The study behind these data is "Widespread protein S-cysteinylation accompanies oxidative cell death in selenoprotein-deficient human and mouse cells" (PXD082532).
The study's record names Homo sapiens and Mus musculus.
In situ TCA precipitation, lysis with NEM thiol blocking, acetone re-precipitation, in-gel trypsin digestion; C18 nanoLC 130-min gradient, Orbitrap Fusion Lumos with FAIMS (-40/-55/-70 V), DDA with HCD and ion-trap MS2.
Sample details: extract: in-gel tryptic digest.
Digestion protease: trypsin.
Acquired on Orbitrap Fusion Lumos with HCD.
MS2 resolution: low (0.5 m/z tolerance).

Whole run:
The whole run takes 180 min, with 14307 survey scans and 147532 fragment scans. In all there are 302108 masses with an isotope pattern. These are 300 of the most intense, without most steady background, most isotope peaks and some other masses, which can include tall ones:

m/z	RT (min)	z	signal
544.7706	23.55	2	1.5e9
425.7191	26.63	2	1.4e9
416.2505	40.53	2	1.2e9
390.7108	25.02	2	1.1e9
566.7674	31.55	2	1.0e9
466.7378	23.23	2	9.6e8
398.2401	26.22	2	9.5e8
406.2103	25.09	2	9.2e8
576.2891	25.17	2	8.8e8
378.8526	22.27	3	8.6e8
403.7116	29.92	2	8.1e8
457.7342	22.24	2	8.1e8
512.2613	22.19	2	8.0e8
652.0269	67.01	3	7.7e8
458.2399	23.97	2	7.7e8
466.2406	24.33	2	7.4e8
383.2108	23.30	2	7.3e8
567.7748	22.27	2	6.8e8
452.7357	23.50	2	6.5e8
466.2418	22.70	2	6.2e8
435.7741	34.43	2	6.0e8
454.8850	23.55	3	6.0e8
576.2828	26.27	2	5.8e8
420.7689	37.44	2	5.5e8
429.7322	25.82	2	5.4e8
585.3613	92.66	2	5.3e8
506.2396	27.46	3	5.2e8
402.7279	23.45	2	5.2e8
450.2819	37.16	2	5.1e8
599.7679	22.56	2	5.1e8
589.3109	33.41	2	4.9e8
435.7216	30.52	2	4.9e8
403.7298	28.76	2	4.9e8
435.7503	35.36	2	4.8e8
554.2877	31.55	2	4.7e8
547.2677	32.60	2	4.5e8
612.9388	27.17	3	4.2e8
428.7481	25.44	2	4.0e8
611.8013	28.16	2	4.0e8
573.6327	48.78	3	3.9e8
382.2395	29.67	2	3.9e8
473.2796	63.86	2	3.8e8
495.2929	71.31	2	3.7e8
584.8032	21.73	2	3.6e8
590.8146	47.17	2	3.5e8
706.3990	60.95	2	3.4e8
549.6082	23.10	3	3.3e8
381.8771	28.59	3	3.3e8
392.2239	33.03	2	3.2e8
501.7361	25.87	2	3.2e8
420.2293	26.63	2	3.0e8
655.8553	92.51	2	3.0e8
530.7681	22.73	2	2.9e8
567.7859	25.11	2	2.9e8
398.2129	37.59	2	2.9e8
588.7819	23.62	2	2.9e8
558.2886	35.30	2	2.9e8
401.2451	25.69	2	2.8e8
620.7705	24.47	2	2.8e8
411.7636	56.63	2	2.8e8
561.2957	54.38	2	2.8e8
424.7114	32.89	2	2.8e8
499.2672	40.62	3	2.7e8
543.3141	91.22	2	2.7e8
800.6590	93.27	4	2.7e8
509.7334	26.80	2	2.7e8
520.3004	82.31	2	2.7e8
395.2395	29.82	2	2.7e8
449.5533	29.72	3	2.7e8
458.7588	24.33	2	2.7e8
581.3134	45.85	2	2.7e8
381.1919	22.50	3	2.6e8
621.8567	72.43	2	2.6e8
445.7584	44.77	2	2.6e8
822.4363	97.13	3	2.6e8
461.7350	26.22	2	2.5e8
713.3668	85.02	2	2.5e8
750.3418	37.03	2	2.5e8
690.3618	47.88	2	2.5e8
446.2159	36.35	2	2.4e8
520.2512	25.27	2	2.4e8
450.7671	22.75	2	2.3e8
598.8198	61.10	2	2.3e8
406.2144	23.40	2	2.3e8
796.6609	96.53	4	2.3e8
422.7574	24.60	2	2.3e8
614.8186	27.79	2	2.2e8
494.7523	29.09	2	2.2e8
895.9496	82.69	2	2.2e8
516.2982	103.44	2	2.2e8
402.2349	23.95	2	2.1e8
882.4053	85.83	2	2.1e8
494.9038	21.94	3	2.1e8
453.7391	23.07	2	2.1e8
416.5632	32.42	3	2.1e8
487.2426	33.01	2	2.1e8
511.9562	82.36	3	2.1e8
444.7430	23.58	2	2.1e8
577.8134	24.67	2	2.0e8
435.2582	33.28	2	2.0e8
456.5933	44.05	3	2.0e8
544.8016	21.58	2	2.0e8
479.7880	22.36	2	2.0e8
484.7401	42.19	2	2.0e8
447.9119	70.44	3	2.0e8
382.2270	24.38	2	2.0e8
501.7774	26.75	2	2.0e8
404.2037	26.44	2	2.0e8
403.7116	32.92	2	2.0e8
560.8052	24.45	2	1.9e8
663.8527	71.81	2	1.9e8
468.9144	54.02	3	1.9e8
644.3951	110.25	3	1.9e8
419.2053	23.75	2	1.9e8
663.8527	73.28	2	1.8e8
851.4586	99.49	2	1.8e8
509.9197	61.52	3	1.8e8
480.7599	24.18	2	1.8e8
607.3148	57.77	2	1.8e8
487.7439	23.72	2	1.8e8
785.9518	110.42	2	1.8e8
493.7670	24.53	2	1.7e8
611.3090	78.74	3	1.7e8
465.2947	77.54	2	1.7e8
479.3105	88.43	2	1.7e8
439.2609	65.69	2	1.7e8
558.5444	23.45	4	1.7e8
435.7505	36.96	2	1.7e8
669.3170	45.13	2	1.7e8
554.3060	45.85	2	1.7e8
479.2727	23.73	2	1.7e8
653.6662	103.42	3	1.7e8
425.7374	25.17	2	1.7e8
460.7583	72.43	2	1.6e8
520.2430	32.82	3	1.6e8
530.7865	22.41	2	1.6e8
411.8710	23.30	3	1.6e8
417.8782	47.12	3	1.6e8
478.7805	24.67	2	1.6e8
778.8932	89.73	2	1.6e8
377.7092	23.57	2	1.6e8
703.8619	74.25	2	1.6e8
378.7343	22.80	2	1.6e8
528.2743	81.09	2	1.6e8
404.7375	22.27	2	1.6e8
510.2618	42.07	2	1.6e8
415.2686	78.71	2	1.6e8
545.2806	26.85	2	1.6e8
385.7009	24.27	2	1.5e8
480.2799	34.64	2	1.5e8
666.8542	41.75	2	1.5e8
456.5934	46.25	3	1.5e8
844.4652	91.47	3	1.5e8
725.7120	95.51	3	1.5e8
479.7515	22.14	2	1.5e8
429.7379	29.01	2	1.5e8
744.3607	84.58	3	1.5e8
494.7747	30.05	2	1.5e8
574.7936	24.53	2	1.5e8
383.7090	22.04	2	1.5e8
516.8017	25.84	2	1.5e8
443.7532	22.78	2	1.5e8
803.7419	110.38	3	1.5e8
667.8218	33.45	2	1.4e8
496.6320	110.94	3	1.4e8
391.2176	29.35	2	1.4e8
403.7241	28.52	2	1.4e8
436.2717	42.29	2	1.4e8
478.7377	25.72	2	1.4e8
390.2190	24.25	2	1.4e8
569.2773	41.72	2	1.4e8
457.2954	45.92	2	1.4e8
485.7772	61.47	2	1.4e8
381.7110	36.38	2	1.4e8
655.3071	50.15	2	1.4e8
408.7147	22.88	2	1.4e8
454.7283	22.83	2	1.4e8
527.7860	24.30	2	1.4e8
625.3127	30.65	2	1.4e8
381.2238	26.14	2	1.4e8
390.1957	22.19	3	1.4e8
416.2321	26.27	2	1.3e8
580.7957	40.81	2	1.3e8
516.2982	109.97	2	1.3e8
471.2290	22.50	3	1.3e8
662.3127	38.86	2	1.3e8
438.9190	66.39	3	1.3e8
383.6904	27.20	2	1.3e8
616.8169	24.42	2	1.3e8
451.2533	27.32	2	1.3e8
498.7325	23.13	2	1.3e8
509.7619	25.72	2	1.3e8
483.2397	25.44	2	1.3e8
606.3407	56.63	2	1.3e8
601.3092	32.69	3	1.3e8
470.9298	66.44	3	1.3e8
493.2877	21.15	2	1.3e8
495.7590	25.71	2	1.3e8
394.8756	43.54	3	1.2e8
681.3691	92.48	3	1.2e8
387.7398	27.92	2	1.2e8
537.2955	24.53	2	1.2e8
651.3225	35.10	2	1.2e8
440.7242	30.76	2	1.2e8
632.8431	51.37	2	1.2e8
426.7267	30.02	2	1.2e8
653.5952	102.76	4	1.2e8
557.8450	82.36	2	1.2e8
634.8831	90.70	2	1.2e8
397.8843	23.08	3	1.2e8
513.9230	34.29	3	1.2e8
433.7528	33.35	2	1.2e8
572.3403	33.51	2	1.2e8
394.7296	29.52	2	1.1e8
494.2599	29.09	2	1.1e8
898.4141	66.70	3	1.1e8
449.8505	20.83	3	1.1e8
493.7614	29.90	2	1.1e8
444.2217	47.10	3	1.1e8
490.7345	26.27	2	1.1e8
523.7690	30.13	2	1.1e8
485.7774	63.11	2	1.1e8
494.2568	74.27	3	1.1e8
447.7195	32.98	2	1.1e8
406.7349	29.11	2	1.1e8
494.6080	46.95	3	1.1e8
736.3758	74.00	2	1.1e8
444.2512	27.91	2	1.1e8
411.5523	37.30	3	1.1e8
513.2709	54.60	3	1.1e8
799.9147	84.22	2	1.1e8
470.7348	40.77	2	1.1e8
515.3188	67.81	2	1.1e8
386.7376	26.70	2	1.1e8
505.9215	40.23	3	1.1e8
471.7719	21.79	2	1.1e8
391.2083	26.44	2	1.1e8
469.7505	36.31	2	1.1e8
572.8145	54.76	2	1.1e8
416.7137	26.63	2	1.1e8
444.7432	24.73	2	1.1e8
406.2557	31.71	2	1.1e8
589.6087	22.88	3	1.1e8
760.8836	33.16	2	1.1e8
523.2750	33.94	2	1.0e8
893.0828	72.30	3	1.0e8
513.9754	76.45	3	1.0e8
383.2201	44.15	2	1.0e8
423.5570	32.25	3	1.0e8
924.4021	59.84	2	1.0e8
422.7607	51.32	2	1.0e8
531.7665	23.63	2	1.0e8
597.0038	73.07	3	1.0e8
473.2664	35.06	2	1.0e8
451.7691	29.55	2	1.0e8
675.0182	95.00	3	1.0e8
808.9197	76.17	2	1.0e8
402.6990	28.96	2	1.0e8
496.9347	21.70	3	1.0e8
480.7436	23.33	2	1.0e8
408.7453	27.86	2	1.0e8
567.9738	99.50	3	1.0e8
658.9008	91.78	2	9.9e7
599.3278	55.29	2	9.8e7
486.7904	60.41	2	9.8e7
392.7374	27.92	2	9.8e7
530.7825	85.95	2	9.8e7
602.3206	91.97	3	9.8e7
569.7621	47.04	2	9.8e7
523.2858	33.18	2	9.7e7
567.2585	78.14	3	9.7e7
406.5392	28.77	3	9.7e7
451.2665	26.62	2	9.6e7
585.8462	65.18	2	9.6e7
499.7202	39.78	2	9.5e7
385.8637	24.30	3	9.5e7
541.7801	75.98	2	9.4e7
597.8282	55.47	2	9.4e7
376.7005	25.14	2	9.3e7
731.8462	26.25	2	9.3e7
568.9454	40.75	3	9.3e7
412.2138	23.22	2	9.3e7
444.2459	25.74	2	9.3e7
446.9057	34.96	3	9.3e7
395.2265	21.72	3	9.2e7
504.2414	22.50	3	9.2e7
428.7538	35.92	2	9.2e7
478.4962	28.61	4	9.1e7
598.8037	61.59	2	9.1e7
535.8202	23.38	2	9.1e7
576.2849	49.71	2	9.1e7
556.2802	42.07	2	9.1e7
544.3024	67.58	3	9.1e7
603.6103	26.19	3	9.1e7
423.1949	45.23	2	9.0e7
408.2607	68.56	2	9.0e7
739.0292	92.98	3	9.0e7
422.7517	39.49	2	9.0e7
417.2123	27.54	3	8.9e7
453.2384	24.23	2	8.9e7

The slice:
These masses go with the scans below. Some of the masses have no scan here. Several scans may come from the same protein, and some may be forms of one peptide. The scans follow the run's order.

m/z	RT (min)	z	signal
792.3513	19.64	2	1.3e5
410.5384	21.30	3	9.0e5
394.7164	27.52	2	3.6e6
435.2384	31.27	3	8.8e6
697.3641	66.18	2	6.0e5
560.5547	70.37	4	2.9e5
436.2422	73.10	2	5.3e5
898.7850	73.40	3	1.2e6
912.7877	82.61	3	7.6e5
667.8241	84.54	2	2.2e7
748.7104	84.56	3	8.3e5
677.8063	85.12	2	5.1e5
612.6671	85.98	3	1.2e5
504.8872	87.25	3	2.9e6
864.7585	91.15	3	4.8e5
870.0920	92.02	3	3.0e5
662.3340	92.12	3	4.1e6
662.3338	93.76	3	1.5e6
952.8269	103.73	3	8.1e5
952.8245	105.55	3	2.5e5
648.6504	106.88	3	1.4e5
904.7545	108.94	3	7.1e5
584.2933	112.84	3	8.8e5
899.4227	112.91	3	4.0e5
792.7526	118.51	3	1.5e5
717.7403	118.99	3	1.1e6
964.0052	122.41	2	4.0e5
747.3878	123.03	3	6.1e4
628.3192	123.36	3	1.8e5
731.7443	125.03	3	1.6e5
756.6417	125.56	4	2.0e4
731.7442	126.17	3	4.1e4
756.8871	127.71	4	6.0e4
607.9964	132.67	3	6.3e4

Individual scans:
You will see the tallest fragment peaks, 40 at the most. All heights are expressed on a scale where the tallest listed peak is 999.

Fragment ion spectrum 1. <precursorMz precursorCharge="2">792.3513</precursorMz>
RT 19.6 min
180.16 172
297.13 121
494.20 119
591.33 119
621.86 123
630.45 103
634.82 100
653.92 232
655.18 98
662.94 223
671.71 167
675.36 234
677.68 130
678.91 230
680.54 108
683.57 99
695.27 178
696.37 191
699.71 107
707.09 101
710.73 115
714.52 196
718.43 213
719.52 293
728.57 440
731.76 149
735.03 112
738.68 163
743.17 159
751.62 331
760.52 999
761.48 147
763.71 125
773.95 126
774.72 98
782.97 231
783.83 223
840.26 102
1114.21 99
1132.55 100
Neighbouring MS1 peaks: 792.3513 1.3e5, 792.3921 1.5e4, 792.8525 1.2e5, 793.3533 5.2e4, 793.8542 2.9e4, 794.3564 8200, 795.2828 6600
Leading candidate: IM[Oxidation]QQM[Oxidation]SDHRYDK (very likely)
Matched peaks:
718.43  y5
719.52  b11²⁺
751.62  b6

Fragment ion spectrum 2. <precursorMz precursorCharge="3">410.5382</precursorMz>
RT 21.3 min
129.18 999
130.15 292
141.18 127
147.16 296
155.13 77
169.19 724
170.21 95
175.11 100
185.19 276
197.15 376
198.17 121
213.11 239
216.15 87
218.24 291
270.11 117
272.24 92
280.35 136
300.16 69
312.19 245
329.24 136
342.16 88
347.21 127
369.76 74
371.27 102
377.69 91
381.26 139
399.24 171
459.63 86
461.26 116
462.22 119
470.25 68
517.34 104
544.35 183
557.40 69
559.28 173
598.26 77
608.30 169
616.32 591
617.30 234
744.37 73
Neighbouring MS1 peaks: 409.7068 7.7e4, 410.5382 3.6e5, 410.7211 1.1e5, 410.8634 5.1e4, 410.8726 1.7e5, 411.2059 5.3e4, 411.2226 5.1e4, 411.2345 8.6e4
Leading candidate: [Delta:H(2)C(2)]-VADSSKGPDEAK (very likely)
Matched peaks:
129.18  y1-H2O
147.16  y1
169.19  a2
197.15  b2
218.24  y2
280.35  y5²⁺
312.19  b3
329.24  y3-H2O
347.21  y3
371.27  a4
381.26  b4-H2O
399.24  b4
459.63  y9²⁺
462.22  y4
517.34  y10²⁺
559.28  y5
598.26  y6-H2O
616.32  y6
617.30  y6 isotope
744.37  y7

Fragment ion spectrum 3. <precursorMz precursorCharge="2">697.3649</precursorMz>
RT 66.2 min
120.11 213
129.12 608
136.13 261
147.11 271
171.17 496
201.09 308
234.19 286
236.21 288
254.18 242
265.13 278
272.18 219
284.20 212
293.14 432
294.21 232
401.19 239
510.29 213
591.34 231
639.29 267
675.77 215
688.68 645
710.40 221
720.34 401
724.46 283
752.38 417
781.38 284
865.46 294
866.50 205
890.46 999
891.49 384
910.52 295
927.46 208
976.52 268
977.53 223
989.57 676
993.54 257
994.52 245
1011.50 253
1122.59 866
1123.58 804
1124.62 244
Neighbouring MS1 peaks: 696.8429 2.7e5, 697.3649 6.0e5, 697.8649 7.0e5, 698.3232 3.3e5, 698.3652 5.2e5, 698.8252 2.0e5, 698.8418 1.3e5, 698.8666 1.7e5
Leading candidate: [Acetyl]-TKEQILEEFSK (very likely)
Matched peaks:
120.11  immonium F
129.12  y1-H2O
147.11  y1
234.19  y2
254.18  b2-H2O
272.18  b2
401.19  b3
510.29  y4
639.29  y5
688.68  p-H2O²⁺
752.38  y6
865.46  y7
976.52  y8-NH3
993.54  y8
1122.59  y9

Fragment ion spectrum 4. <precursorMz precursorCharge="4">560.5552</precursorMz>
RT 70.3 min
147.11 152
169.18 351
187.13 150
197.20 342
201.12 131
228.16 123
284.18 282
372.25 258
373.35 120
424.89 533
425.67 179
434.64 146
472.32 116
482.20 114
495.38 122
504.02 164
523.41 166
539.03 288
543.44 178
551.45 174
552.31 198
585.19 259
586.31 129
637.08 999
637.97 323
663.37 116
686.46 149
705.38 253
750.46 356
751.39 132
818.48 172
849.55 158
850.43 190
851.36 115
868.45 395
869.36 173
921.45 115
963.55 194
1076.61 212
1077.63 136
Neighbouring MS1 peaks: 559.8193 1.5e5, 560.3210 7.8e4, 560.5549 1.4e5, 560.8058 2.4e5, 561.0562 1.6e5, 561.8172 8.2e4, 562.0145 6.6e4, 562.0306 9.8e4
Leading candidate: [Acetyl]-LKPDEGGEVPVLNVSYKPQK (likely)
Matched peaks:
147.11  y1
284.18  b2
372.25  y3
424.89  y11³⁺
434.64  b8²⁺
539.03  y9²⁺ or y15³⁺
637.08  y11²⁺
663.37  y5
686.46  y12²⁺
750.46  y6
751.39  y6 isotope
849.55  y7
850.43  b8-H2O
868.45  b8
869.36  b8 isotope
963.55  y8
1076.61  y9
1077.63  y9 isotope

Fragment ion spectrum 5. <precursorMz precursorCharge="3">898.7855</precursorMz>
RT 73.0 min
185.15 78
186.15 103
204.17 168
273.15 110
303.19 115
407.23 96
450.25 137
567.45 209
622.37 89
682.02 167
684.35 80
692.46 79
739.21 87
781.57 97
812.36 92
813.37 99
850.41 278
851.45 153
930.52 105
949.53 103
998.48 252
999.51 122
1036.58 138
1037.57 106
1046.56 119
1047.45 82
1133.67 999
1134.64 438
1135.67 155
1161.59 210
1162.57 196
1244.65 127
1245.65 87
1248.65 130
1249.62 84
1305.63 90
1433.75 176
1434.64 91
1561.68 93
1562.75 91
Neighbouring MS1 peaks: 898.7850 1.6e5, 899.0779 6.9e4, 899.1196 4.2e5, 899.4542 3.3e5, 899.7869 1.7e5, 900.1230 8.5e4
Leading candidate: KYGGPPPDSVYSGQQPSVGTEIFVGK (near certain)
Matched peaks:
186.15  y2-H2O
204.17  y2
303.19  y3
450.25  y4
567.45  y11²⁺
692.46  y6
781.57  b15²⁺
812.36  b8
850.41  y8
851.45  y8 isotope
949.53  y9
998.48  b10
1036.58  y10
1037.57  y10 isotope
1133.67  y11
1134.64  y11 isotope
1161.59  b11
1244.65  y12-NH3
1245.65  y12-NH3 isotope
1248.65  b12
1249.62  b12 isotope
1305.63  b13
1433.75  b14
1434.64  b14 isotope
1561.68  b15
1562.75  b15 isotope

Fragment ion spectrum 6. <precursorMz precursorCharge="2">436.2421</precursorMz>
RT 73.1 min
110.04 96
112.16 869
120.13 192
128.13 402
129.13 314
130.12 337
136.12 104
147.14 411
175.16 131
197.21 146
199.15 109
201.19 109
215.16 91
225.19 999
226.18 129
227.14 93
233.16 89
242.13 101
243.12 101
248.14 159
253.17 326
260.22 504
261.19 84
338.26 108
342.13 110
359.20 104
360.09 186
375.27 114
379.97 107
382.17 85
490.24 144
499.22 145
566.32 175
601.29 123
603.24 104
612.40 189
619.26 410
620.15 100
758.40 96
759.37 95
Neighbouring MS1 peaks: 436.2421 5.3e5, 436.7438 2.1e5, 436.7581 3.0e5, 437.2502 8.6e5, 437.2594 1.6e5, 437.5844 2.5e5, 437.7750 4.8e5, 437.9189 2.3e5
Leading candidate: unknown

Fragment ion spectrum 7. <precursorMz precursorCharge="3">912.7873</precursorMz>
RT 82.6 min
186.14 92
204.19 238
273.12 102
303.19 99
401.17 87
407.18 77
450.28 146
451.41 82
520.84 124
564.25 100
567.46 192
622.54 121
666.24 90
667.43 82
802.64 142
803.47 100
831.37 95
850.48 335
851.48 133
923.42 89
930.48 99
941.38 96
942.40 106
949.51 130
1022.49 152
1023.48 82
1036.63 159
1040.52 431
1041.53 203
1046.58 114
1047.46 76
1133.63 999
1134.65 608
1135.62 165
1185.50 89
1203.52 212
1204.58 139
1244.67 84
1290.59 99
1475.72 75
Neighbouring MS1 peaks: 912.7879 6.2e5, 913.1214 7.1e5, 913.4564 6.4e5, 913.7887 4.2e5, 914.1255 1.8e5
Relative to scan 5, the neutral mass is about 42.01 Da heavier. The peaks in common include scan 5's y2, y3, y4, y8, y9, y10, y11 and y11²⁺. Moved by the same mass, divided by the ion's charge: that scan's b10 to 1040.52, b11 to 1203.52, b12 to 1290.59, b14 to 1475.72, b15²⁺ to 802.64.
Leading candidate: [Acetyl]-KYGGPPPDSVYSGQQPSVGTEIFVGK (likely)
Matched peaks:
186.14  y2-H2O
204.19  y2
273.12  b5²⁺
303.19  y3
450.28  y4
520.84  b10²⁺
567.46  y11²⁺
802.64  b15²⁺
850.48  y8
851.48  y8 isotope
923.42  b9-H2O
941.38  b9
942.40  y18²⁺
949.51  y9
1022.49  b10-H2O
1036.63  y10
1040.52  b10
1041.53  b10 isotope
1133.63  y11
1134.65  y11 isotope
1185.50  b11-H2O
1203.52  b11
1204.58  b11 isotope
1244.67  y12-NH3
1290.59  b12
1475.72  b14

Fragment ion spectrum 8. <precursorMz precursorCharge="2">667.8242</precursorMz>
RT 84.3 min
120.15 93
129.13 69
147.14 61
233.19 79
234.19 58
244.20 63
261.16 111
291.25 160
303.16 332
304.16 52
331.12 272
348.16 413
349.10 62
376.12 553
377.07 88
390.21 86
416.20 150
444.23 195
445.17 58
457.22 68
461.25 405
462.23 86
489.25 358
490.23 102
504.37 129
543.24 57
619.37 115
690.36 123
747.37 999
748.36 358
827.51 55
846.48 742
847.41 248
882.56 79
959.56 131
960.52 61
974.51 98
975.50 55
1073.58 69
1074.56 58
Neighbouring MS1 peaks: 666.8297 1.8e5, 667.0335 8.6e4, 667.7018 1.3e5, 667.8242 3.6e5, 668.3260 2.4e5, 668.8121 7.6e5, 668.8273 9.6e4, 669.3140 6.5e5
Leading candidate: C[Nethylmaleimide]FIVGADNVGSK (near certain)
Matched peaks:
120.15  immonium F
129.13  y1-H2O
147.14  y1
234.19  y2
291.25  y3
348.16  a2
376.12  b2
377.07  b2 isotope
390.21  y4
461.25  a3
489.25  b3
490.23  b3 isotope
504.37  y5
619.37  y6
690.36  y7
747.37  y8
748.36  y8 isotope
846.48  y9
847.41  y9 isotope
959.56  y10
960.52  y10 isotope
1073.58  a10

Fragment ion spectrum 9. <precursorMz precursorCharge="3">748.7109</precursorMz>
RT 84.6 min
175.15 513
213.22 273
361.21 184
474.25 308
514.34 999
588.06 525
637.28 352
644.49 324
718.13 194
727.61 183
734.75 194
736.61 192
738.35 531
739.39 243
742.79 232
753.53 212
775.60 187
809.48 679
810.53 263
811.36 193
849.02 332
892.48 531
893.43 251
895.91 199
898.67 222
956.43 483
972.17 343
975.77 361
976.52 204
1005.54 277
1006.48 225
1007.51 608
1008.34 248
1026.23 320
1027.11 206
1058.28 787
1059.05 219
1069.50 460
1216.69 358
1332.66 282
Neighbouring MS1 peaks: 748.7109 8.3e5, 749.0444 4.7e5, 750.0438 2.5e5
Leading candidate: KTAFVVEHDFIM[Oxidation]ATYLADR as its M+1 isotope (near certain)
Matched peaks:
175.15  y1
361.21  y3
474.25  y4
514.34  b9²⁺
588.06  b10²⁺
637.28  y5
644.49  b11²⁺
718.13  b12²⁺
734.75  y12²⁺
738.35  y6
739.39  y6 isotope
753.53  b13²⁺
809.48  y7
810.53  y7 isotope
849.02  y14²⁺
898.67  y15²⁺
956.43  y8
972.17  y16²⁺
1007.51  y17²⁺
1026.23  b18-H2O²⁺
1058.28  y18²⁺
1069.50  y9
1216.69  y10

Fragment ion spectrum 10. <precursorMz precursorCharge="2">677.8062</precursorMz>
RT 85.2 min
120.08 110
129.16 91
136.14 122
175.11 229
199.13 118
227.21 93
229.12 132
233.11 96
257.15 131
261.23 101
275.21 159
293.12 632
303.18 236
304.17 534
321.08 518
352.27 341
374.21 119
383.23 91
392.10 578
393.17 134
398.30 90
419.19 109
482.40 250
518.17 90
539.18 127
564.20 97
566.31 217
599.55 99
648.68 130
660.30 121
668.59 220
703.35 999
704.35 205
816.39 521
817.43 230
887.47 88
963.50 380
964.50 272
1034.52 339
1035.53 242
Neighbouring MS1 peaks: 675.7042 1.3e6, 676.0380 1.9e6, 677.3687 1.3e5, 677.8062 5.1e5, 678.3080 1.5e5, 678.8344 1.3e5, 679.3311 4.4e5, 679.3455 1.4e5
Leading candidate: [Acetyl]-DYAFIHFDER (likely)
Matched peaks:
120.08  immonium F
136.14  immonium Y
175.11  y1
293.12  a2
303.18  b2-H2O
304.17  y2
321.08  b2
352.27  y5²⁺
374.21  b3-H2O
392.10  b3
393.17  b3 isotope
419.19  y3
482.40  y7²⁺
539.18  b4
566.31  y4
599.55  y9²⁺
703.35  y5
704.35  y5 isotope
816.39  y6
817.43  y6 isotope
963.50  y7
964.50  y7 isotope
1034.52  y8
1035.53  y8 isotope

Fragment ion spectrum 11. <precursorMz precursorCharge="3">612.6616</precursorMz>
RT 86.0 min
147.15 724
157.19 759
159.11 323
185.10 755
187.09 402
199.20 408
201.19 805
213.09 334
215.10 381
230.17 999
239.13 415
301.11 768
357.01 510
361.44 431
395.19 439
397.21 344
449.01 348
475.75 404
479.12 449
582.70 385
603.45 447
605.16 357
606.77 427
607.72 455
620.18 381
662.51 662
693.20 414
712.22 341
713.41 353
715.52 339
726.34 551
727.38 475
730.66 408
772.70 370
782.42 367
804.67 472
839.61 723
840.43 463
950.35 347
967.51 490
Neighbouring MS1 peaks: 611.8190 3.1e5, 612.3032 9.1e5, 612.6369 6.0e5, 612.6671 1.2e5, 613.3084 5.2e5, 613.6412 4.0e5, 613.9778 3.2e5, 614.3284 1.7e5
Leading candidate: TQAIVC[Nethylmaleimide]QQLDLTHLK (near certain)
Matched peaks:
147.15  y1
230.17  b2
301.11  b3
397.21  y3
606.77  p-H2O³⁺
662.51  y10²⁺
712.22  y11²⁺
726.34  y6
839.61  y7
840.43  y7 isotope
967.51  y8

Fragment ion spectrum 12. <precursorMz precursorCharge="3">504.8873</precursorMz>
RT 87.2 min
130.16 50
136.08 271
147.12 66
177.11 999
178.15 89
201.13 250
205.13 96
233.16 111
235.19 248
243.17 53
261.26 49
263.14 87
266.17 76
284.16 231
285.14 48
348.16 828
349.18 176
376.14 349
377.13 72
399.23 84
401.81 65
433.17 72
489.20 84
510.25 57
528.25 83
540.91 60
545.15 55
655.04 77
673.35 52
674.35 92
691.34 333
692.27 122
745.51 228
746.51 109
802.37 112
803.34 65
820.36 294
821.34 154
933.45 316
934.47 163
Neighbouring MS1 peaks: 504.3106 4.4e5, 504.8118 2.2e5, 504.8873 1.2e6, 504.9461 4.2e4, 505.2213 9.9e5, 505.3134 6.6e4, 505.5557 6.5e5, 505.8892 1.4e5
Leading candidate: GFC[Nethylmaleimide]FLEYEDHK (near certain)
Matched peaks:
130.16  y1-NH3
136.08  immonium Y
147.12  y1
177.11  a2
205.13  b2
266.17  y2-H2O
284.16  y2
399.23  y3
401.81  y6-H2O²⁺
433.17  b3
510.25  y4-H2O
528.25  y4
540.91  y8²⁺
655.04  y9²⁺
673.35  y5-H2O
691.34  y5
692.27  y5 isotope
802.37  y6-H2O
820.36  y6
821.34  y6 isotope
933.45  y7
934.47  y7 isotope

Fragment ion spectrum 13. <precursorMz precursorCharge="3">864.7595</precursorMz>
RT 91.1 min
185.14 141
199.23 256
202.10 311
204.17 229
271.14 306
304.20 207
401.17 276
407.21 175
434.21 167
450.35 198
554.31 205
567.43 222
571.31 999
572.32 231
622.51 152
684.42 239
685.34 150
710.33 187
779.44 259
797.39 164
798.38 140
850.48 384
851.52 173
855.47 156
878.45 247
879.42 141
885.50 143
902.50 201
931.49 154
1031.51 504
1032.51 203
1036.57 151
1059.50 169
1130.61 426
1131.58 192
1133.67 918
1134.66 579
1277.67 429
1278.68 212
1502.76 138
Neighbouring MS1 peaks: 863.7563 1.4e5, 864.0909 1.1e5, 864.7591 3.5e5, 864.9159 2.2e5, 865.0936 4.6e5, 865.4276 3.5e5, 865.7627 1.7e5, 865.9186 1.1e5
Leading candidate: [Delta:H(2)C(2)]-YGGPPPDSVYSGQQPSVGTEIFVGK (long shot)
Matched peaks:
204.17  y2
304.20  b3
401.17  b4
450.35  y4
567.43  y11²⁺
622.51  y12-H2O²⁺
710.33  b7
797.39  b8
850.48  y8
851.52  y8 isotope
878.45  b9-H2O
879.42  b9-H2O isotope
931.49  y9-H2O
1031.51  a10
1036.57  y10
1059.50  b10
1133.67  y11
1134.66  y11 isotope

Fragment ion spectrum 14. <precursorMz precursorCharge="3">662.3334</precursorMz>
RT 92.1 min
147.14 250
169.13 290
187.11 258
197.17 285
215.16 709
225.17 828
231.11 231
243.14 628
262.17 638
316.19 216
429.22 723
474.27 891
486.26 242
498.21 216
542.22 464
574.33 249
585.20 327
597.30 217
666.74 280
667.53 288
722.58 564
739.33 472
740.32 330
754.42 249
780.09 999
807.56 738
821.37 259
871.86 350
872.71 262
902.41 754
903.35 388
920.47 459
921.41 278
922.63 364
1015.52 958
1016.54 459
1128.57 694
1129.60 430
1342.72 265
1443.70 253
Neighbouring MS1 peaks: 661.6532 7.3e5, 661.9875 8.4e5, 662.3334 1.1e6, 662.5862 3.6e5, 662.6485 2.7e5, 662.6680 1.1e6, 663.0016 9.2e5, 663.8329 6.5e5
Leading candidate: [Acetyl]-VTEGLTDVILYHQPDDK (very likely)
Matched peaks:
147.14  y1
215.16  a2
225.17  b2-H2O
243.14  b2
262.17  y2
429.22  b4 or b8²⁺
474.27  y4
542.22  b5 or b10²⁺
722.58  y12²⁺
739.33  y6
807.56  y14²⁺
871.86  y15²⁺
902.41  y7
903.35  y7 isotope
922.63  y16²⁺
1015.52  y8
1016.54  y8 isotope
1128.57  y9
1129.60  y9 isotope
1342.72  y11
1443.70  y12

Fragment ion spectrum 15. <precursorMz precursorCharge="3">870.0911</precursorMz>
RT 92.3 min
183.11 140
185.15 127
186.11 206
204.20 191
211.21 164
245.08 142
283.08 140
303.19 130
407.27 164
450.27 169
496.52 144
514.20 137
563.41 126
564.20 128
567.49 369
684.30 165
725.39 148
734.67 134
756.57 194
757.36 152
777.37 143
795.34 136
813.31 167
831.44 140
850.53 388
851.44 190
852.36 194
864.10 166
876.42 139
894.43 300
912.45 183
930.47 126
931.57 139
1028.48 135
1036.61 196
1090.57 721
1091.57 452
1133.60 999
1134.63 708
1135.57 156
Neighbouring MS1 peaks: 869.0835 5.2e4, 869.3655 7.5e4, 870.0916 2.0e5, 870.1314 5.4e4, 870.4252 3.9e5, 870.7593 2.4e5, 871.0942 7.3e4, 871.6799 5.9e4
Leading candidate: [Acetyl]-YGGPPPDSVYSGQQPSVGTEIFVGK (long shot)
Matched peaks:
186.11  y2-H2O
204.20  y2
245.08  b2-H2O
303.19  y3
450.27  y4
514.20  b5
563.41  y5
567.49  y11²⁺
795.34  b8-H2O
813.31  b8
850.53  y8
851.44  y8 isotope
864.10  p-H2O³⁺
894.43  b9-H2O
912.45  b9
931.57  y9-H2O
1036.61  y10
1133.60  y11
1134.63  y11 isotope

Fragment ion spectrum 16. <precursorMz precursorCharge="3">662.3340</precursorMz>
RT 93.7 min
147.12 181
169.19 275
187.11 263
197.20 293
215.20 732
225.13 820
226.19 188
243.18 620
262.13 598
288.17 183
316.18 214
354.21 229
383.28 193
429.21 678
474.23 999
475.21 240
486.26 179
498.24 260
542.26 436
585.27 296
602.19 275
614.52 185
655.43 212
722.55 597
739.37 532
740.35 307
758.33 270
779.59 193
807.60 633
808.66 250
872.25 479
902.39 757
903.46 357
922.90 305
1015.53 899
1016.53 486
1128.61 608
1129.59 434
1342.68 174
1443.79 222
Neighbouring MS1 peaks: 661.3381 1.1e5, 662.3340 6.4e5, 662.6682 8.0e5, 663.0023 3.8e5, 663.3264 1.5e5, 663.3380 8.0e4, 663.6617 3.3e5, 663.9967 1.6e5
The same precursor as scan 14, but 2 min later. Recurring here: scan 14's y8, y9, y11, y12, y12²⁺, y14²⁺, y15²⁺ and y16²⁺.
Leading candidate: [Acetyl]-VTEGLTDVILYHQPDDK (very likely)
Matched peaks:
147.12  y1
215.20  a2
225.13  b2-H2O
243.18  b2
262.13  y2
354.21  b3-H2O
429.21  b4 or b8²⁺
474.23  y4
475.21  y4 isotope
542.26  b5 or b10²⁺
585.27  y5-NH3
602.19  y5
614.52  y10²⁺
722.55  y12²⁺
739.37  y6
740.35  y6 isotope
758.33  b7
807.60  y14²⁺
872.25  y15²⁺
902.39  y7
903.46  y7 isotope
922.90  y16²⁺
1015.53  y8
1016.53  y8 isotope
1128.61  y9
1129.59  y9 isotope
1342.68  y11
1443.79  y12

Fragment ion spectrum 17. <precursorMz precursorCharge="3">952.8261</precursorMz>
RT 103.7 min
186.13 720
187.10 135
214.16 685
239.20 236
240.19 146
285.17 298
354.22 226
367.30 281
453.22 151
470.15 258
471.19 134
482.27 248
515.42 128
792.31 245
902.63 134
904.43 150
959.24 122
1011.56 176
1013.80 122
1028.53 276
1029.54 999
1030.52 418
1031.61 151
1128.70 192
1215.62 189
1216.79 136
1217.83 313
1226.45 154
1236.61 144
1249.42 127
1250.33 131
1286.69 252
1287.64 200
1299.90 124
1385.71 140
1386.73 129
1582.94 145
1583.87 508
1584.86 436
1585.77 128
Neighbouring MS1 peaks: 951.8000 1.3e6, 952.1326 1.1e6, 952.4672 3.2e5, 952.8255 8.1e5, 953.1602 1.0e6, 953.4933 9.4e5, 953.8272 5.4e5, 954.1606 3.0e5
Leading candidate: NVASVC[Nethylmaleimide]LQIGYPTVASVPHSIIN[Deamidated]GYK (near certain)
Matched peaks:
186.13  a2
214.16  b2
285.17  b3
354.22  b4-H2O
367.30  y3
453.22  b5-H2O
482.27  y4
515.42  y9²⁺
792.31  y15²⁺
902.63  y17²⁺
959.24  y18²⁺
1011.56  y9-H2O
1029.54  y9
1030.52  y9 isotope
1128.70  y10
1215.62  y11
1216.79  y11 isotope
1236.61  b23-H2O²⁺
1286.69  y12
1287.64  y12 isotope
1385.71  y13
1386.73  y13 isotope
1583.87  y15
1584.86  y15 isotope

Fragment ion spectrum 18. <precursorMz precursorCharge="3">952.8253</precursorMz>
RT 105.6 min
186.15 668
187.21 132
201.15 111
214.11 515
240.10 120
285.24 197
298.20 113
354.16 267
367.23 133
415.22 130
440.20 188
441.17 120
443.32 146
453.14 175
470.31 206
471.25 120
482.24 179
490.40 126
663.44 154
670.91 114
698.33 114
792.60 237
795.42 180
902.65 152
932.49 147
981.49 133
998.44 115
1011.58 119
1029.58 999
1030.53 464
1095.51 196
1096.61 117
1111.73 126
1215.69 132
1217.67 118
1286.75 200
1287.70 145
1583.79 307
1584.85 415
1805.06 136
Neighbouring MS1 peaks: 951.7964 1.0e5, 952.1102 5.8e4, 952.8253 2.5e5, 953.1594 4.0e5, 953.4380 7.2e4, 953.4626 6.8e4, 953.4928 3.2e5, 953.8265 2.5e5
Same precursor as scan 17, but 2 min later. Recurring here: scan 17's b3, y3, y4, y9, y11, y15, y15²⁺ and y17²⁺.
Leading candidate: NVASVC[Nethylmaleimide]LQIGYPTVASVPHSIIN[Deamidated]GYK (near certain)
Matched peaks:
186.15  a2
214.11  b2
285.24  b3
298.20  y5²⁺
354.16  b4-H2O
367.23  y3
443.32  a5
482.24  y4
792.60  y15²⁺
795.42  y7
902.65  y17²⁺
932.49  y8
1011.58  y9-H2O
1029.58  y9
1030.53  y9 isotope
1215.69  y11
1286.75  y12 or y23²⁺
1583.79  y15

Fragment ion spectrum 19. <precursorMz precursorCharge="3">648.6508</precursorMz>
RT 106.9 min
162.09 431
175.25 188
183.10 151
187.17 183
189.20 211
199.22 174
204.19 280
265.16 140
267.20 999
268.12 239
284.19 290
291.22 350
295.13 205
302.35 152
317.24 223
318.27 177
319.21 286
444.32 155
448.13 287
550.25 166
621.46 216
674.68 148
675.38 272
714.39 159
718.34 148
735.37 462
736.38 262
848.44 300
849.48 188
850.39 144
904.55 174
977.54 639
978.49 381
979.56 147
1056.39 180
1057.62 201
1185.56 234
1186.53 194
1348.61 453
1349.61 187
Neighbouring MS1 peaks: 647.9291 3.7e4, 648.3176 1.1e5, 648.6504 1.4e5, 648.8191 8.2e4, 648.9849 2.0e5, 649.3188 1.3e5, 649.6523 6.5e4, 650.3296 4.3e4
Leading candidate: FFSTLYENC[Nethylmaleimide]FHILGK (near certain)
Matched peaks:
187.17  y2-NH3
204.19  y2
267.20  a2
284.19  y5²⁺
295.13  b2
317.24  y3
674.68  y10²⁺
714.39  y6
1056.39  y8
1185.56  y9
1186.53  y9 isotope
1348.61  y10
1349.61  y10 isotope

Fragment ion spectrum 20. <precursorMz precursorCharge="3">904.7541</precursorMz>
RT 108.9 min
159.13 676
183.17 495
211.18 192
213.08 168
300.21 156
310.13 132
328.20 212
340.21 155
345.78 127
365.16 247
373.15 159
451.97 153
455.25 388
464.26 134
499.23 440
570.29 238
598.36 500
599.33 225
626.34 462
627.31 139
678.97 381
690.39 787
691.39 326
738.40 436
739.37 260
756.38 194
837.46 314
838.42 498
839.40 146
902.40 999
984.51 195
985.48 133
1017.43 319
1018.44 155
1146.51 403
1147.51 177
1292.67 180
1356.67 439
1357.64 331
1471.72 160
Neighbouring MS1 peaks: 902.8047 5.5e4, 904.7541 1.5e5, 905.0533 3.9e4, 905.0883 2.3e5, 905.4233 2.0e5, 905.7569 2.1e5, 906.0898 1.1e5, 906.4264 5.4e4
Leading candidate: [Acetyl]-VWGNVGTVEWADPIEDPDPEVM[Oxidation]AK (very likely)
Matched peaks:
159.13  immonium W
183.17  y3²⁺
300.21  a2
310.13  b2-H2O
328.20  b2
345.78  y6²⁺
365.16  y3
451.97  y8²⁺
464.26  y4
499.23  b4
570.29  a5
598.36  b5
599.33  b5 isotope
678.97  y12²⁺ or b12²⁺
690.39  y6
691.39  y6 isotope
738.40  b7-H2O
756.38  b7
837.46  b8-H2O
838.42  b8-NH3
839.40  b8-NH3 isotope
902.40  y8
984.51  b9
985.48  b9 isotope
1017.43  y9
1018.44  y9 isotope
1146.51  y10
1147.51  y10 isotope
1356.67  y12 or b12
1471.72  y13

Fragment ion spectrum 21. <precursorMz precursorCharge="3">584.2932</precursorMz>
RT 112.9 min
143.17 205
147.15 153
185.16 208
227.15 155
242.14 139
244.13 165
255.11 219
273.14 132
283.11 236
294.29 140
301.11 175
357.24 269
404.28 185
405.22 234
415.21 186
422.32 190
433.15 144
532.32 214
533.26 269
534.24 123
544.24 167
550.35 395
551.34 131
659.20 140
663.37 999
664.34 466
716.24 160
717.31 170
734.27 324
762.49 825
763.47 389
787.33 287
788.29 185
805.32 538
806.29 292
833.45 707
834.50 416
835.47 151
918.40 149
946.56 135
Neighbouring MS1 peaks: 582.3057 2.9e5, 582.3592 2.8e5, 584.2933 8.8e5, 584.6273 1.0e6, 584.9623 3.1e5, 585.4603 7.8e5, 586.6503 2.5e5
Leading candidate: [Acetyl]-EFNEDGALAVLQQFK (likely)
Matched peaks:
147.15  y1
294.29  y2
301.11  b2-H2O
404.28  y3-H2O
405.22  a3 or y3-NH3
415.21  b3-H2O
422.32  y3
433.15  b3
532.32  y4-H2O
533.26  y4-NH3
534.24  y4-NH3 isotope
544.24  b4-H2O
550.35  y4
551.34  y4 isotope
659.20  b5-H2O
663.37  y5
664.34  y5 isotope
716.24  b6-H2O
717.31  b6-NH3 or y13²⁺
734.27  b6
762.49  y6
763.47  y6 isotope
787.33  b7-H2O
788.29  b7-H2O isotope
805.32  b7
806.29  b7 isotope
833.45  y7
834.50  y7 isotope
918.40  b8
946.56  y8

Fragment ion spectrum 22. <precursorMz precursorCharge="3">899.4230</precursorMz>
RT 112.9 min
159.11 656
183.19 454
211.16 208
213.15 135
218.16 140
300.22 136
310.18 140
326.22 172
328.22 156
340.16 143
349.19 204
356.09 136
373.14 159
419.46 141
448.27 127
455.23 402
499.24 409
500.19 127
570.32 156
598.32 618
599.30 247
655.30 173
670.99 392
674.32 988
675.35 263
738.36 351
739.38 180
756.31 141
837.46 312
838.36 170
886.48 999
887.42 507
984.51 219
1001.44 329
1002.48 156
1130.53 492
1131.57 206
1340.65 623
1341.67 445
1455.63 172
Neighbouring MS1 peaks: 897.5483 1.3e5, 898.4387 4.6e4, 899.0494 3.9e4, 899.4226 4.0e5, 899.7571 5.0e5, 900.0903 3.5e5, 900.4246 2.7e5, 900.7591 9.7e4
Against scan 20, the neutral mass is about 15.99 Da lighter. Recurring here: that scan's b2, b4, b5, b7 and b9. Shifted by that mass: that scan's y3 to 349.19, y4 to 448.27, y6 to 674.32, y8 to 886.48, y9 to 1001.44.
Leading candidate: [Acetyl]-VWGNVGTVEWADPIEDPDPEVMAK (very likely)
Matched peaks:
159.11  immonium W
218.16  y2
300.22  a2
310.18  b2-H2O
328.22  b2
349.19  y3
448.27  y4
499.24  b4
500.19  b4 isotope
570.32  a5
598.32  b5
599.30  b5 isotope
655.30  b6
670.99  y12²⁺
674.32  y6
675.35  y6 isotope
738.36  b7-H2O
756.31  b7
837.46  b8-H2O
838.36  b8-H2O isotope
886.48  y8
887.42  y8 isotope
984.51  b9
1001.44  y9
1002.48  y9 isotope
1130.53  y10
1131.57  y10 isotope
1340.65  y12
1341.67  y12 isotope
1455.63  y13

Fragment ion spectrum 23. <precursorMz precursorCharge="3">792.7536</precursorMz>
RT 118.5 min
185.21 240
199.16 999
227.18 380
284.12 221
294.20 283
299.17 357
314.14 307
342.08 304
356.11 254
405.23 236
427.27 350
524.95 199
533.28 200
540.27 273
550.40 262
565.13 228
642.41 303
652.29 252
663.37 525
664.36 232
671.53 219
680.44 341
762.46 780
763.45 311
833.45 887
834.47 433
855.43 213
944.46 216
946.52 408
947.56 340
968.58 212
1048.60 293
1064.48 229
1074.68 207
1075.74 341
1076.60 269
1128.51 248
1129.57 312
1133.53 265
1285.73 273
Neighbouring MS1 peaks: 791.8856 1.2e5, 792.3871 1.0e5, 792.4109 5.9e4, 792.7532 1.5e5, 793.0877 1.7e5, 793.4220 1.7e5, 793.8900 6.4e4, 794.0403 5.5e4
Leading candidate: [Acetyl]-AIEALKEFNEDGALAVLQQFK (likely)
Matched peaks:
199.16  a2
227.18  b2
294.20  y2
356.11  b3
405.23  y3-NH3
427.27  b4
533.28  y4-NH3
540.27  b5
550.40  y4
652.29  b11²⁺
663.37  y5
664.36  y5 isotope
671.53  b12-H2O²⁺
680.44  b12²⁺
762.46  y6
763.45  y6 isotope
833.45  y7
834.47  y7 isotope
944.46  b8
946.52  y8
1074.68  y10
1075.74  y19²⁺

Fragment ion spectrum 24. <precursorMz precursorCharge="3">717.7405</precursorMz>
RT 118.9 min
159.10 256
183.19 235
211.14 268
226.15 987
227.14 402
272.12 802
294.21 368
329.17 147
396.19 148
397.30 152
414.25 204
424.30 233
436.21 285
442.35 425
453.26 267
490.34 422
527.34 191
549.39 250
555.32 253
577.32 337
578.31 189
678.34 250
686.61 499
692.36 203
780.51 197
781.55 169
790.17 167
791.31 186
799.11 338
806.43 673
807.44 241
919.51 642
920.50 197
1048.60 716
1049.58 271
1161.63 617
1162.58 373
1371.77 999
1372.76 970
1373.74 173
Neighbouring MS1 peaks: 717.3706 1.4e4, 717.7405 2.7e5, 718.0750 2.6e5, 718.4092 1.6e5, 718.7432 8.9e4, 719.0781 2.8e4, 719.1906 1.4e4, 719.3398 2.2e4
Leading candidate: SAILGLPQPLLELNDSPVFK (near certain)
Matched peaks:
159.10  b2
272.12  b3
294.21  y2
414.25  a5
424.30  b5-H2O
442.35  b5
490.34  y4
527.34  a6
555.32  b6
577.32  y5
686.61  y12²⁺
692.36  y6
780.51  b8
790.17  y14-H2O²⁺
799.11  y14²⁺
806.43  y7
807.44  y7 isotope
919.51  y8
920.50  y8 isotope
1048.60  y9
1049.58  y9 isotope
1161.63  y10
1162.58  y10 isotope
1371.77  y12
1372.76  y12 isotope

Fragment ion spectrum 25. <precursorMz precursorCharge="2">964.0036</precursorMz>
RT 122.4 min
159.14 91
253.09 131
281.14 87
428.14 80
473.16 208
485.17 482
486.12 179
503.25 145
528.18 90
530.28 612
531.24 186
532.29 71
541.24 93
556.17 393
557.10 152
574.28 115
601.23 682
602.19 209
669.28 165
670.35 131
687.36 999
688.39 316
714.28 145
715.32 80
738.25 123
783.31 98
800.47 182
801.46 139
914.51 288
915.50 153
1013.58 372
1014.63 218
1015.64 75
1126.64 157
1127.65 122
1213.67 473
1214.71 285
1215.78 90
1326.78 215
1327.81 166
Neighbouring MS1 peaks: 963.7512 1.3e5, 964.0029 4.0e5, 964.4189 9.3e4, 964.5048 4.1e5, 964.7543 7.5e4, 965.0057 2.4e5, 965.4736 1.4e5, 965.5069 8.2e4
Leading candidate: C[Nethylmaleimide]PFGALSIVNLPSNLEK (near certain)
Matched peaks:
473.16  b3
503.25  y4
530.28  b4
531.24  b4 isotope
601.23  b5
602.19  b5 isotope
669.28  y6-H2O
687.36  y6
688.39  y6 isotope
714.28  b6
715.32  b6 isotope
783.31  b7-H2O
800.47  y7
914.51  y8
915.50  y8 isotope
1013.58  y9
1014.63  y9 isotope
1126.64  y10
1213.67  y11
1214.71  y11 isotope
1326.78  y12
1327.81  y12 isotope

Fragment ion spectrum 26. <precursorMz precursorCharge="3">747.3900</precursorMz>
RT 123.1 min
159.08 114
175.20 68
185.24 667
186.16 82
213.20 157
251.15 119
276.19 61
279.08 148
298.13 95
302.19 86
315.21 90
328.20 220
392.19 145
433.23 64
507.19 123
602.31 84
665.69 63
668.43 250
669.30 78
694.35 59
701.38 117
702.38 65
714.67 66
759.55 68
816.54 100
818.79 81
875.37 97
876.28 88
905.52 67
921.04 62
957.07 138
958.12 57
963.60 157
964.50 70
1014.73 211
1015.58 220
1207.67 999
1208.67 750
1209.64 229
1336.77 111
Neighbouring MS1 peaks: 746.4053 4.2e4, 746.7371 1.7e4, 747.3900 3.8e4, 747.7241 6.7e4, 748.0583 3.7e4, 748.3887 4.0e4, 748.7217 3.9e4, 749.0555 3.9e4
Leading candidate: LVDYIDWKPFFDVWQLR (near certain)
Matched peaks:
159.08  immonium W
175.20  y1
185.24  a2
213.20  b2
328.20  b3
602.31  y4
668.43  y10²⁺
701.38  y5
702.38  y5 isotope
816.54  y6
818.79  y12²⁺
875.37  y13²⁺
905.52  b7
957.07  y14²⁺
963.60  y7
964.50  y7 isotope
1014.73  y15²⁺
1015.58  b8-H2O
1207.67  y9
1208.67  y9 isotope

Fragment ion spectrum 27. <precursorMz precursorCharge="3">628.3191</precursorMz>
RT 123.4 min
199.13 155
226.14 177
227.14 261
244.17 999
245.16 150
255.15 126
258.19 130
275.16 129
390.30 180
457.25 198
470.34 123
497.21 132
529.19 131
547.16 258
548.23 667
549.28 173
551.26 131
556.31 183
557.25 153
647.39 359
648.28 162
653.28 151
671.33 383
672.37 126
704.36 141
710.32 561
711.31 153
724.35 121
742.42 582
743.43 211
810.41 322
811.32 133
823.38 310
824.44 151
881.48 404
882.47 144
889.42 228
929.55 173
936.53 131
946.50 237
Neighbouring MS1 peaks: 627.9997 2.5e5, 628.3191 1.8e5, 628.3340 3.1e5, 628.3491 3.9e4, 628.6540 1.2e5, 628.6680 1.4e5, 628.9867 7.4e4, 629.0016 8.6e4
Leading candidate: [Acetyl]-VLSDVDAFIAYVGTDQK (very likely)
Matched peaks:
227.14  a2
255.15  b2
258.19  y2-NH3
275.16  y2
390.30  y3
457.25  b4
548.23  y5
549.28  y5 isotope
556.31  b5
647.39  y6
648.28  y6 isotope
653.28  b6-H2O
671.33  b6
672.37  b6 isotope
724.35  b7-H2O
742.42  b7
743.43  b7 isotope
810.41  y7
811.32  y7 isotope
881.48  y8
882.47  y8 isotope
889.42  b8

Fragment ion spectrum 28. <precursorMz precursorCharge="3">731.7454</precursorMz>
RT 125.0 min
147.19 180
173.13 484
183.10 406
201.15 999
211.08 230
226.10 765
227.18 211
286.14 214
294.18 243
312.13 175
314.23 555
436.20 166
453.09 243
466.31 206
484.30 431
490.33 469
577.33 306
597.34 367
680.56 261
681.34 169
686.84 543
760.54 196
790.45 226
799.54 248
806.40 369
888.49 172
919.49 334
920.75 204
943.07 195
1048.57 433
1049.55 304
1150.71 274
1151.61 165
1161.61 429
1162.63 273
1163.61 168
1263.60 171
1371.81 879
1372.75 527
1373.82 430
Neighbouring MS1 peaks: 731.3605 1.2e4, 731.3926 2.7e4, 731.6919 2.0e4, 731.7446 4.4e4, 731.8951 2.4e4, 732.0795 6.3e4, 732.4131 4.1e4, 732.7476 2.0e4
Against scan 24, the neutral mass is about 42.01 Da heavier. The peaks in common include that scan's y2, y4, y5, y7, y9, y10, y12 and y12²⁺. Moved by the same mass: scan 24's b2 to 201.15, b3 to 314.23, b5 to 484.30, b6 to 597.34.
Leading candidate: [Acetyl]-SAILGLPQPLLELNDSPVFK (very likely)
Matched peaks:
147.19  y1
173.13  a2
183.10  b2-H2O
201.15  b2
286.14  a3
294.18  y2
314.23  b3
466.31  b5-H2O
484.30  b5
490.33  y4
577.33  y5
597.34  b6
686.84  y12²⁺
806.40  y7
919.49  y8 or b9
1048.57  y9
1049.55  y9 isotope
1161.61  y10
1162.63  y10 isotope
1371.81  y12
1372.75  y12 isotope

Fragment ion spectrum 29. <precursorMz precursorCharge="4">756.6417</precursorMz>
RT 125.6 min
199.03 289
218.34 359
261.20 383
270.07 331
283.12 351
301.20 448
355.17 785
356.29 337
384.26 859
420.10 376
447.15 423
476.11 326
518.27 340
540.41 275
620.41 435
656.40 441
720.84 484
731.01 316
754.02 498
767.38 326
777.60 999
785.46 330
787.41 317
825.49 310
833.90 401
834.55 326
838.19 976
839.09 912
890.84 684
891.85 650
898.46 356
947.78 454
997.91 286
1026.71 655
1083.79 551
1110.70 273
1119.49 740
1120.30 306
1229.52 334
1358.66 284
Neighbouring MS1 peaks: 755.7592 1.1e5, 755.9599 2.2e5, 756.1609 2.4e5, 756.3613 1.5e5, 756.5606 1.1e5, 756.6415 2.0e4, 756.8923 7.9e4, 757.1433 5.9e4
Leading candidate: NSVMELIANGTLNILEEENHIKDALSR (very likely)
Matched peaks:
283.12  b3-H2O
301.20  b3
656.40  y11²⁺ or b6-H2O
777.60  y13²⁺
787.41  b7
833.90  y14²⁺
890.84  y15²⁺
947.78  y16²⁺
997.91  y17²⁺
1026.71  y18²⁺
1083.79  y19²⁺
1119.49  y20²⁺

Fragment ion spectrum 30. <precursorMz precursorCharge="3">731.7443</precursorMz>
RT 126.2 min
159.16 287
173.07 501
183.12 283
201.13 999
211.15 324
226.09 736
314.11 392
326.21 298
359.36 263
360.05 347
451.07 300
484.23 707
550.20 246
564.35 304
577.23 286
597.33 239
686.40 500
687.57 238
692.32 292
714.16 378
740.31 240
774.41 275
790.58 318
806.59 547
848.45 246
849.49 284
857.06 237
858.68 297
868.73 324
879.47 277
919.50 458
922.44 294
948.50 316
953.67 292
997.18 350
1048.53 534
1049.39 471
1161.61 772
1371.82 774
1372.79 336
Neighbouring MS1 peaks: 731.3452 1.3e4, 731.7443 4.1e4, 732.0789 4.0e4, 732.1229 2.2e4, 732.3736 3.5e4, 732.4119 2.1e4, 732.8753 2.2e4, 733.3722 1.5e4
Same precursor as scan 28. The peaks in common include that scan's b5, b6, y5, y7, y9, y10, y12 and y12²⁺.
Leading candidate: [Acetyl]-SAILGLPQPLLELNDSPVFK (very likely)
Matched peaks:
173.07  a2
183.12  b2-H2O
201.13  b2
314.11  b3
484.23  b5
564.35  b11-H2O²⁺
577.23  y5
597.33  b6
686.40  y12²⁺
692.32  y6
806.59  y7
919.50  y8 or b9
997.18  y18²⁺
1048.53  y9
1161.61  y10
1371.82  y12
1372.79  y12 isotope

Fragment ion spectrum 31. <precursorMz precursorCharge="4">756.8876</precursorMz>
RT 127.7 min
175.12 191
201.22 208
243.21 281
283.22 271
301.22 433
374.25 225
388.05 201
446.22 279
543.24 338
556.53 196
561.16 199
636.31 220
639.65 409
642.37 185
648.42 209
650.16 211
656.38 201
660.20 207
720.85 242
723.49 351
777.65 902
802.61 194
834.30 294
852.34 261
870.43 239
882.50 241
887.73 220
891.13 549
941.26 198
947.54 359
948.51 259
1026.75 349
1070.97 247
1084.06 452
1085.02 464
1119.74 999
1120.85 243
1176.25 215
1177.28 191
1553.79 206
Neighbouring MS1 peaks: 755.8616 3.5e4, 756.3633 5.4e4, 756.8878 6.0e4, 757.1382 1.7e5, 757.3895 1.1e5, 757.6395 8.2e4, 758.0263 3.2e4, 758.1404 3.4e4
Against scan 29, this peptide measures about 0.98 Da heavier. Recurring here: scan 29's b3, y13²⁺, y14²⁺, y15²⁺, y16²⁺, y18²⁺, y19²⁺ and y20²⁺.
Leading candidate: NSVMELIAN[Deamidated]GTLNILEEENHIKDALSR (very likely)
Matched peaks:
175.12  y1
283.22  b3-H2O
301.22  b3
446.22  y4
543.24  b5-H2O or y5-H2O
556.53  y14³⁺
561.16  b5 or y5
656.38  b6-H2O or y11²⁺
720.85  y12²⁺
723.49  y19³⁺
777.65  y13²⁺
802.61  y7
834.30  y14²⁺
891.13  y15²⁺
947.54  y16²⁺
1026.75  y18²⁺
1084.06  y19²⁺
1119.74  y20²⁺
1176.25  y21²⁺
1553.79  y13

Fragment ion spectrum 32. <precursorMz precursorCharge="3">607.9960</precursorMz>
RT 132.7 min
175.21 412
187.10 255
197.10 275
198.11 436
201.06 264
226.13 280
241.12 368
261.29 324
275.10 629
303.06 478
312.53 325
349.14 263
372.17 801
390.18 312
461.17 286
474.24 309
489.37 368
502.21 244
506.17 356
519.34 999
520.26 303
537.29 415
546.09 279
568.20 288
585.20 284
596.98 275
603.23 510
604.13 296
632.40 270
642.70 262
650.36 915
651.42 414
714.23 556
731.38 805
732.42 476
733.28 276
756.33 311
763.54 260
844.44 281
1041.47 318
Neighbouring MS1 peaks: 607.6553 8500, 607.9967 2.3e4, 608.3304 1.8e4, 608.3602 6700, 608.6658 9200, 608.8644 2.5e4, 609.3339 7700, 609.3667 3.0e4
Leading candidate: [Acetyl]-IFSFLLNTLQENVNK (very likely)
Matched peaks:
261.29  y2
275.10  a2
303.06  b2
372.17  b3-H2O
390.18  b3
474.24  y4
537.29  b4
546.09  b9²⁺
585.20  y5-H2O
603.23  y5
632.40  b5-H2O
650.36  b5
651.42  b5 isotope
731.38  y6
732.42  y6 isotope
763.54  b6
844.44  y7

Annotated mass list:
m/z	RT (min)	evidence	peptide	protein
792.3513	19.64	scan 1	IM[Oxidation]QQM[Oxidation]SDHRYDK	DDAH1
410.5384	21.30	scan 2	[Delta:H(2)C(2)]-VADSSKGPDEAK	SYNCRIP
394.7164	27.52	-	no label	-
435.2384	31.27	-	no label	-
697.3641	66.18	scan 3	[Acetyl]-TKEQILEEFSK	SYNCRIP
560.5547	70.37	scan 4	[Acetyl]-LKPDEGGEVPVLNVSYKPQK (uncertain)	ABCE1, if the peptide is right
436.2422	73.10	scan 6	no label	-
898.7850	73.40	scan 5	KYGGPPPDSVYSGQQPSVGTEIFVGK	SYNCRIP
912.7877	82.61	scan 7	[Acetyl]-KYGGPPPDSVYSGQQPSVGTEIFVGK (uncertain)	SYNCRIP, if the peptide is right
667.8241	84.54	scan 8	C[Nethylmaleimide]FIVGADNVGSK	RPLP0 (or a close relative)
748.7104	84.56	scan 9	KTAFVVEHDFIM[Oxidation]ATYLADR as its M+1 isotope	ABCE1
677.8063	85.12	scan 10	[Acetyl]-DYAFIHFDER (uncertain)	SYNCRIP, if the peptide is right
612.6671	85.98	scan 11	TQAIVC[Nethylmaleimide]QQLDLTHLK	ABCE1
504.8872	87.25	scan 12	GFC[Nethylmaleimide]FLEYEDHK	SYNCRIP (or a close relative)
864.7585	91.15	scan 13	[Delta:H(2)C(2)]-YGGPPPDSVYSGQQPSVGTEIFVGK (only a guess)	SYNCRIP, if the peptide is right
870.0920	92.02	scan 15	[Acetyl]-YGGPPPDSVYSGQQPSVGTEIFVGK (only a guess)	SYNCRIP, if the peptide is right
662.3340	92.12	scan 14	[Acetyl]-VTEGLTDVILYHQPDDK	SYNCRIP
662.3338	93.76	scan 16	[Acetyl]-VTEGLTDVILYHQPDDK	SYNCRIP
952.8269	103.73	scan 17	NVASVC[Nethylmaleimide]LQIGYPTVASVPHSIIN[Deamidated]GYK	RPLP0
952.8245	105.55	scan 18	NVASVC[Nethylmaleimide]LQIGYPTVASVPHSIIN[Deamidated]GYK	RPLP0
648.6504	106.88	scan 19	FFSTLYENC[Nethylmaleimide]FHILGK	XPO5
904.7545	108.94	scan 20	[Acetyl]-VWGNVGTVEWADPIEDPDPEVM[Oxidation]AK	SYNCRIP
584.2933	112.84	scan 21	[Acetyl]-EFNEDGALAVLQQFK (uncertain)	SYNCRIP, if the peptide is right
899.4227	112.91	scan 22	[Acetyl]-VWGNVGTVEWADPIEDPDPEVMAK	SYNCRIP
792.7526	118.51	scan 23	[Acetyl]-AIEALKEFNEDGALAVLQQFK (uncertain)	SYNCRIP, if the peptide is right
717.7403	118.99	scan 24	SAILGLPQPLLELNDSPVFK	XPO5
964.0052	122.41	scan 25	C[Nethylmaleimide]PFGALSIVNLPSNLEK	ABCE1
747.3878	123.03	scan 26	LVDYIDWKPFFDVWQLR	MTR
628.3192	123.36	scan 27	[Acetyl]-VLSDVDAFIAYVGTDQK	XPO5
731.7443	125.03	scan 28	[Acetyl]-SAILGLPQPLLELNDSPVFK	XPO5
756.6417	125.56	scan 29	NSVMELIANGTLNILEEENHIKDALSR	XPO5
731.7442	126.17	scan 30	[Acetyl]-SAILGLPQPLLELNDSPVFK	XPO5
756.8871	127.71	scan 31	NSVMELIAN[Deamidated]GTLNILEEENHIKDALSR	XPO5
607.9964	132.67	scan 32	[Acetyl]-IFSFLLNTLQENVNK	XPO5

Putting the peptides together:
- Scans 2, 3, 5, 12, 14, 16, 20 and 22: 6 peptides of Heterogeneous nuclear ribonucleoprotein Q (SYNCRIP, O60506, Homo sapiens). These scans cover residues 112-123, 143-168, 255-282, 287-297 and 313-336 of its 623 residues. 1 of the peptides could also come from a close relative. Scans 7, 10, 13, 15, 21 and 23 may belong here too.
- Scans 8, 17 and 18: 2 peptides of Large ribosomal subunit protein uL10 (RPLP0, P05388, Homo sapiens). These scans cover residues 27-38 and 221-246 of its 317 residues. 1 of the peptides could also come from a close relative.
- Scans 9, 11 and 25: 3 peptides of ATP-binding cassette sub-family E member 1 (ABCE1, P61221, Homo sapiens). These scans cover residues 65-81, 196-210 and 513-531 of its 599 residues. Scan 4 may belong here too.
- Scans 19, 24, 27, 28, 29, 30, 31 and 32: 5 peptides of Exportin-5 (XPO5, Q9HAV4, Homo sapiens). These scans cover residues 92-118, 189-203, 688-704, 811-830 and 839-853 of its 1204 residues.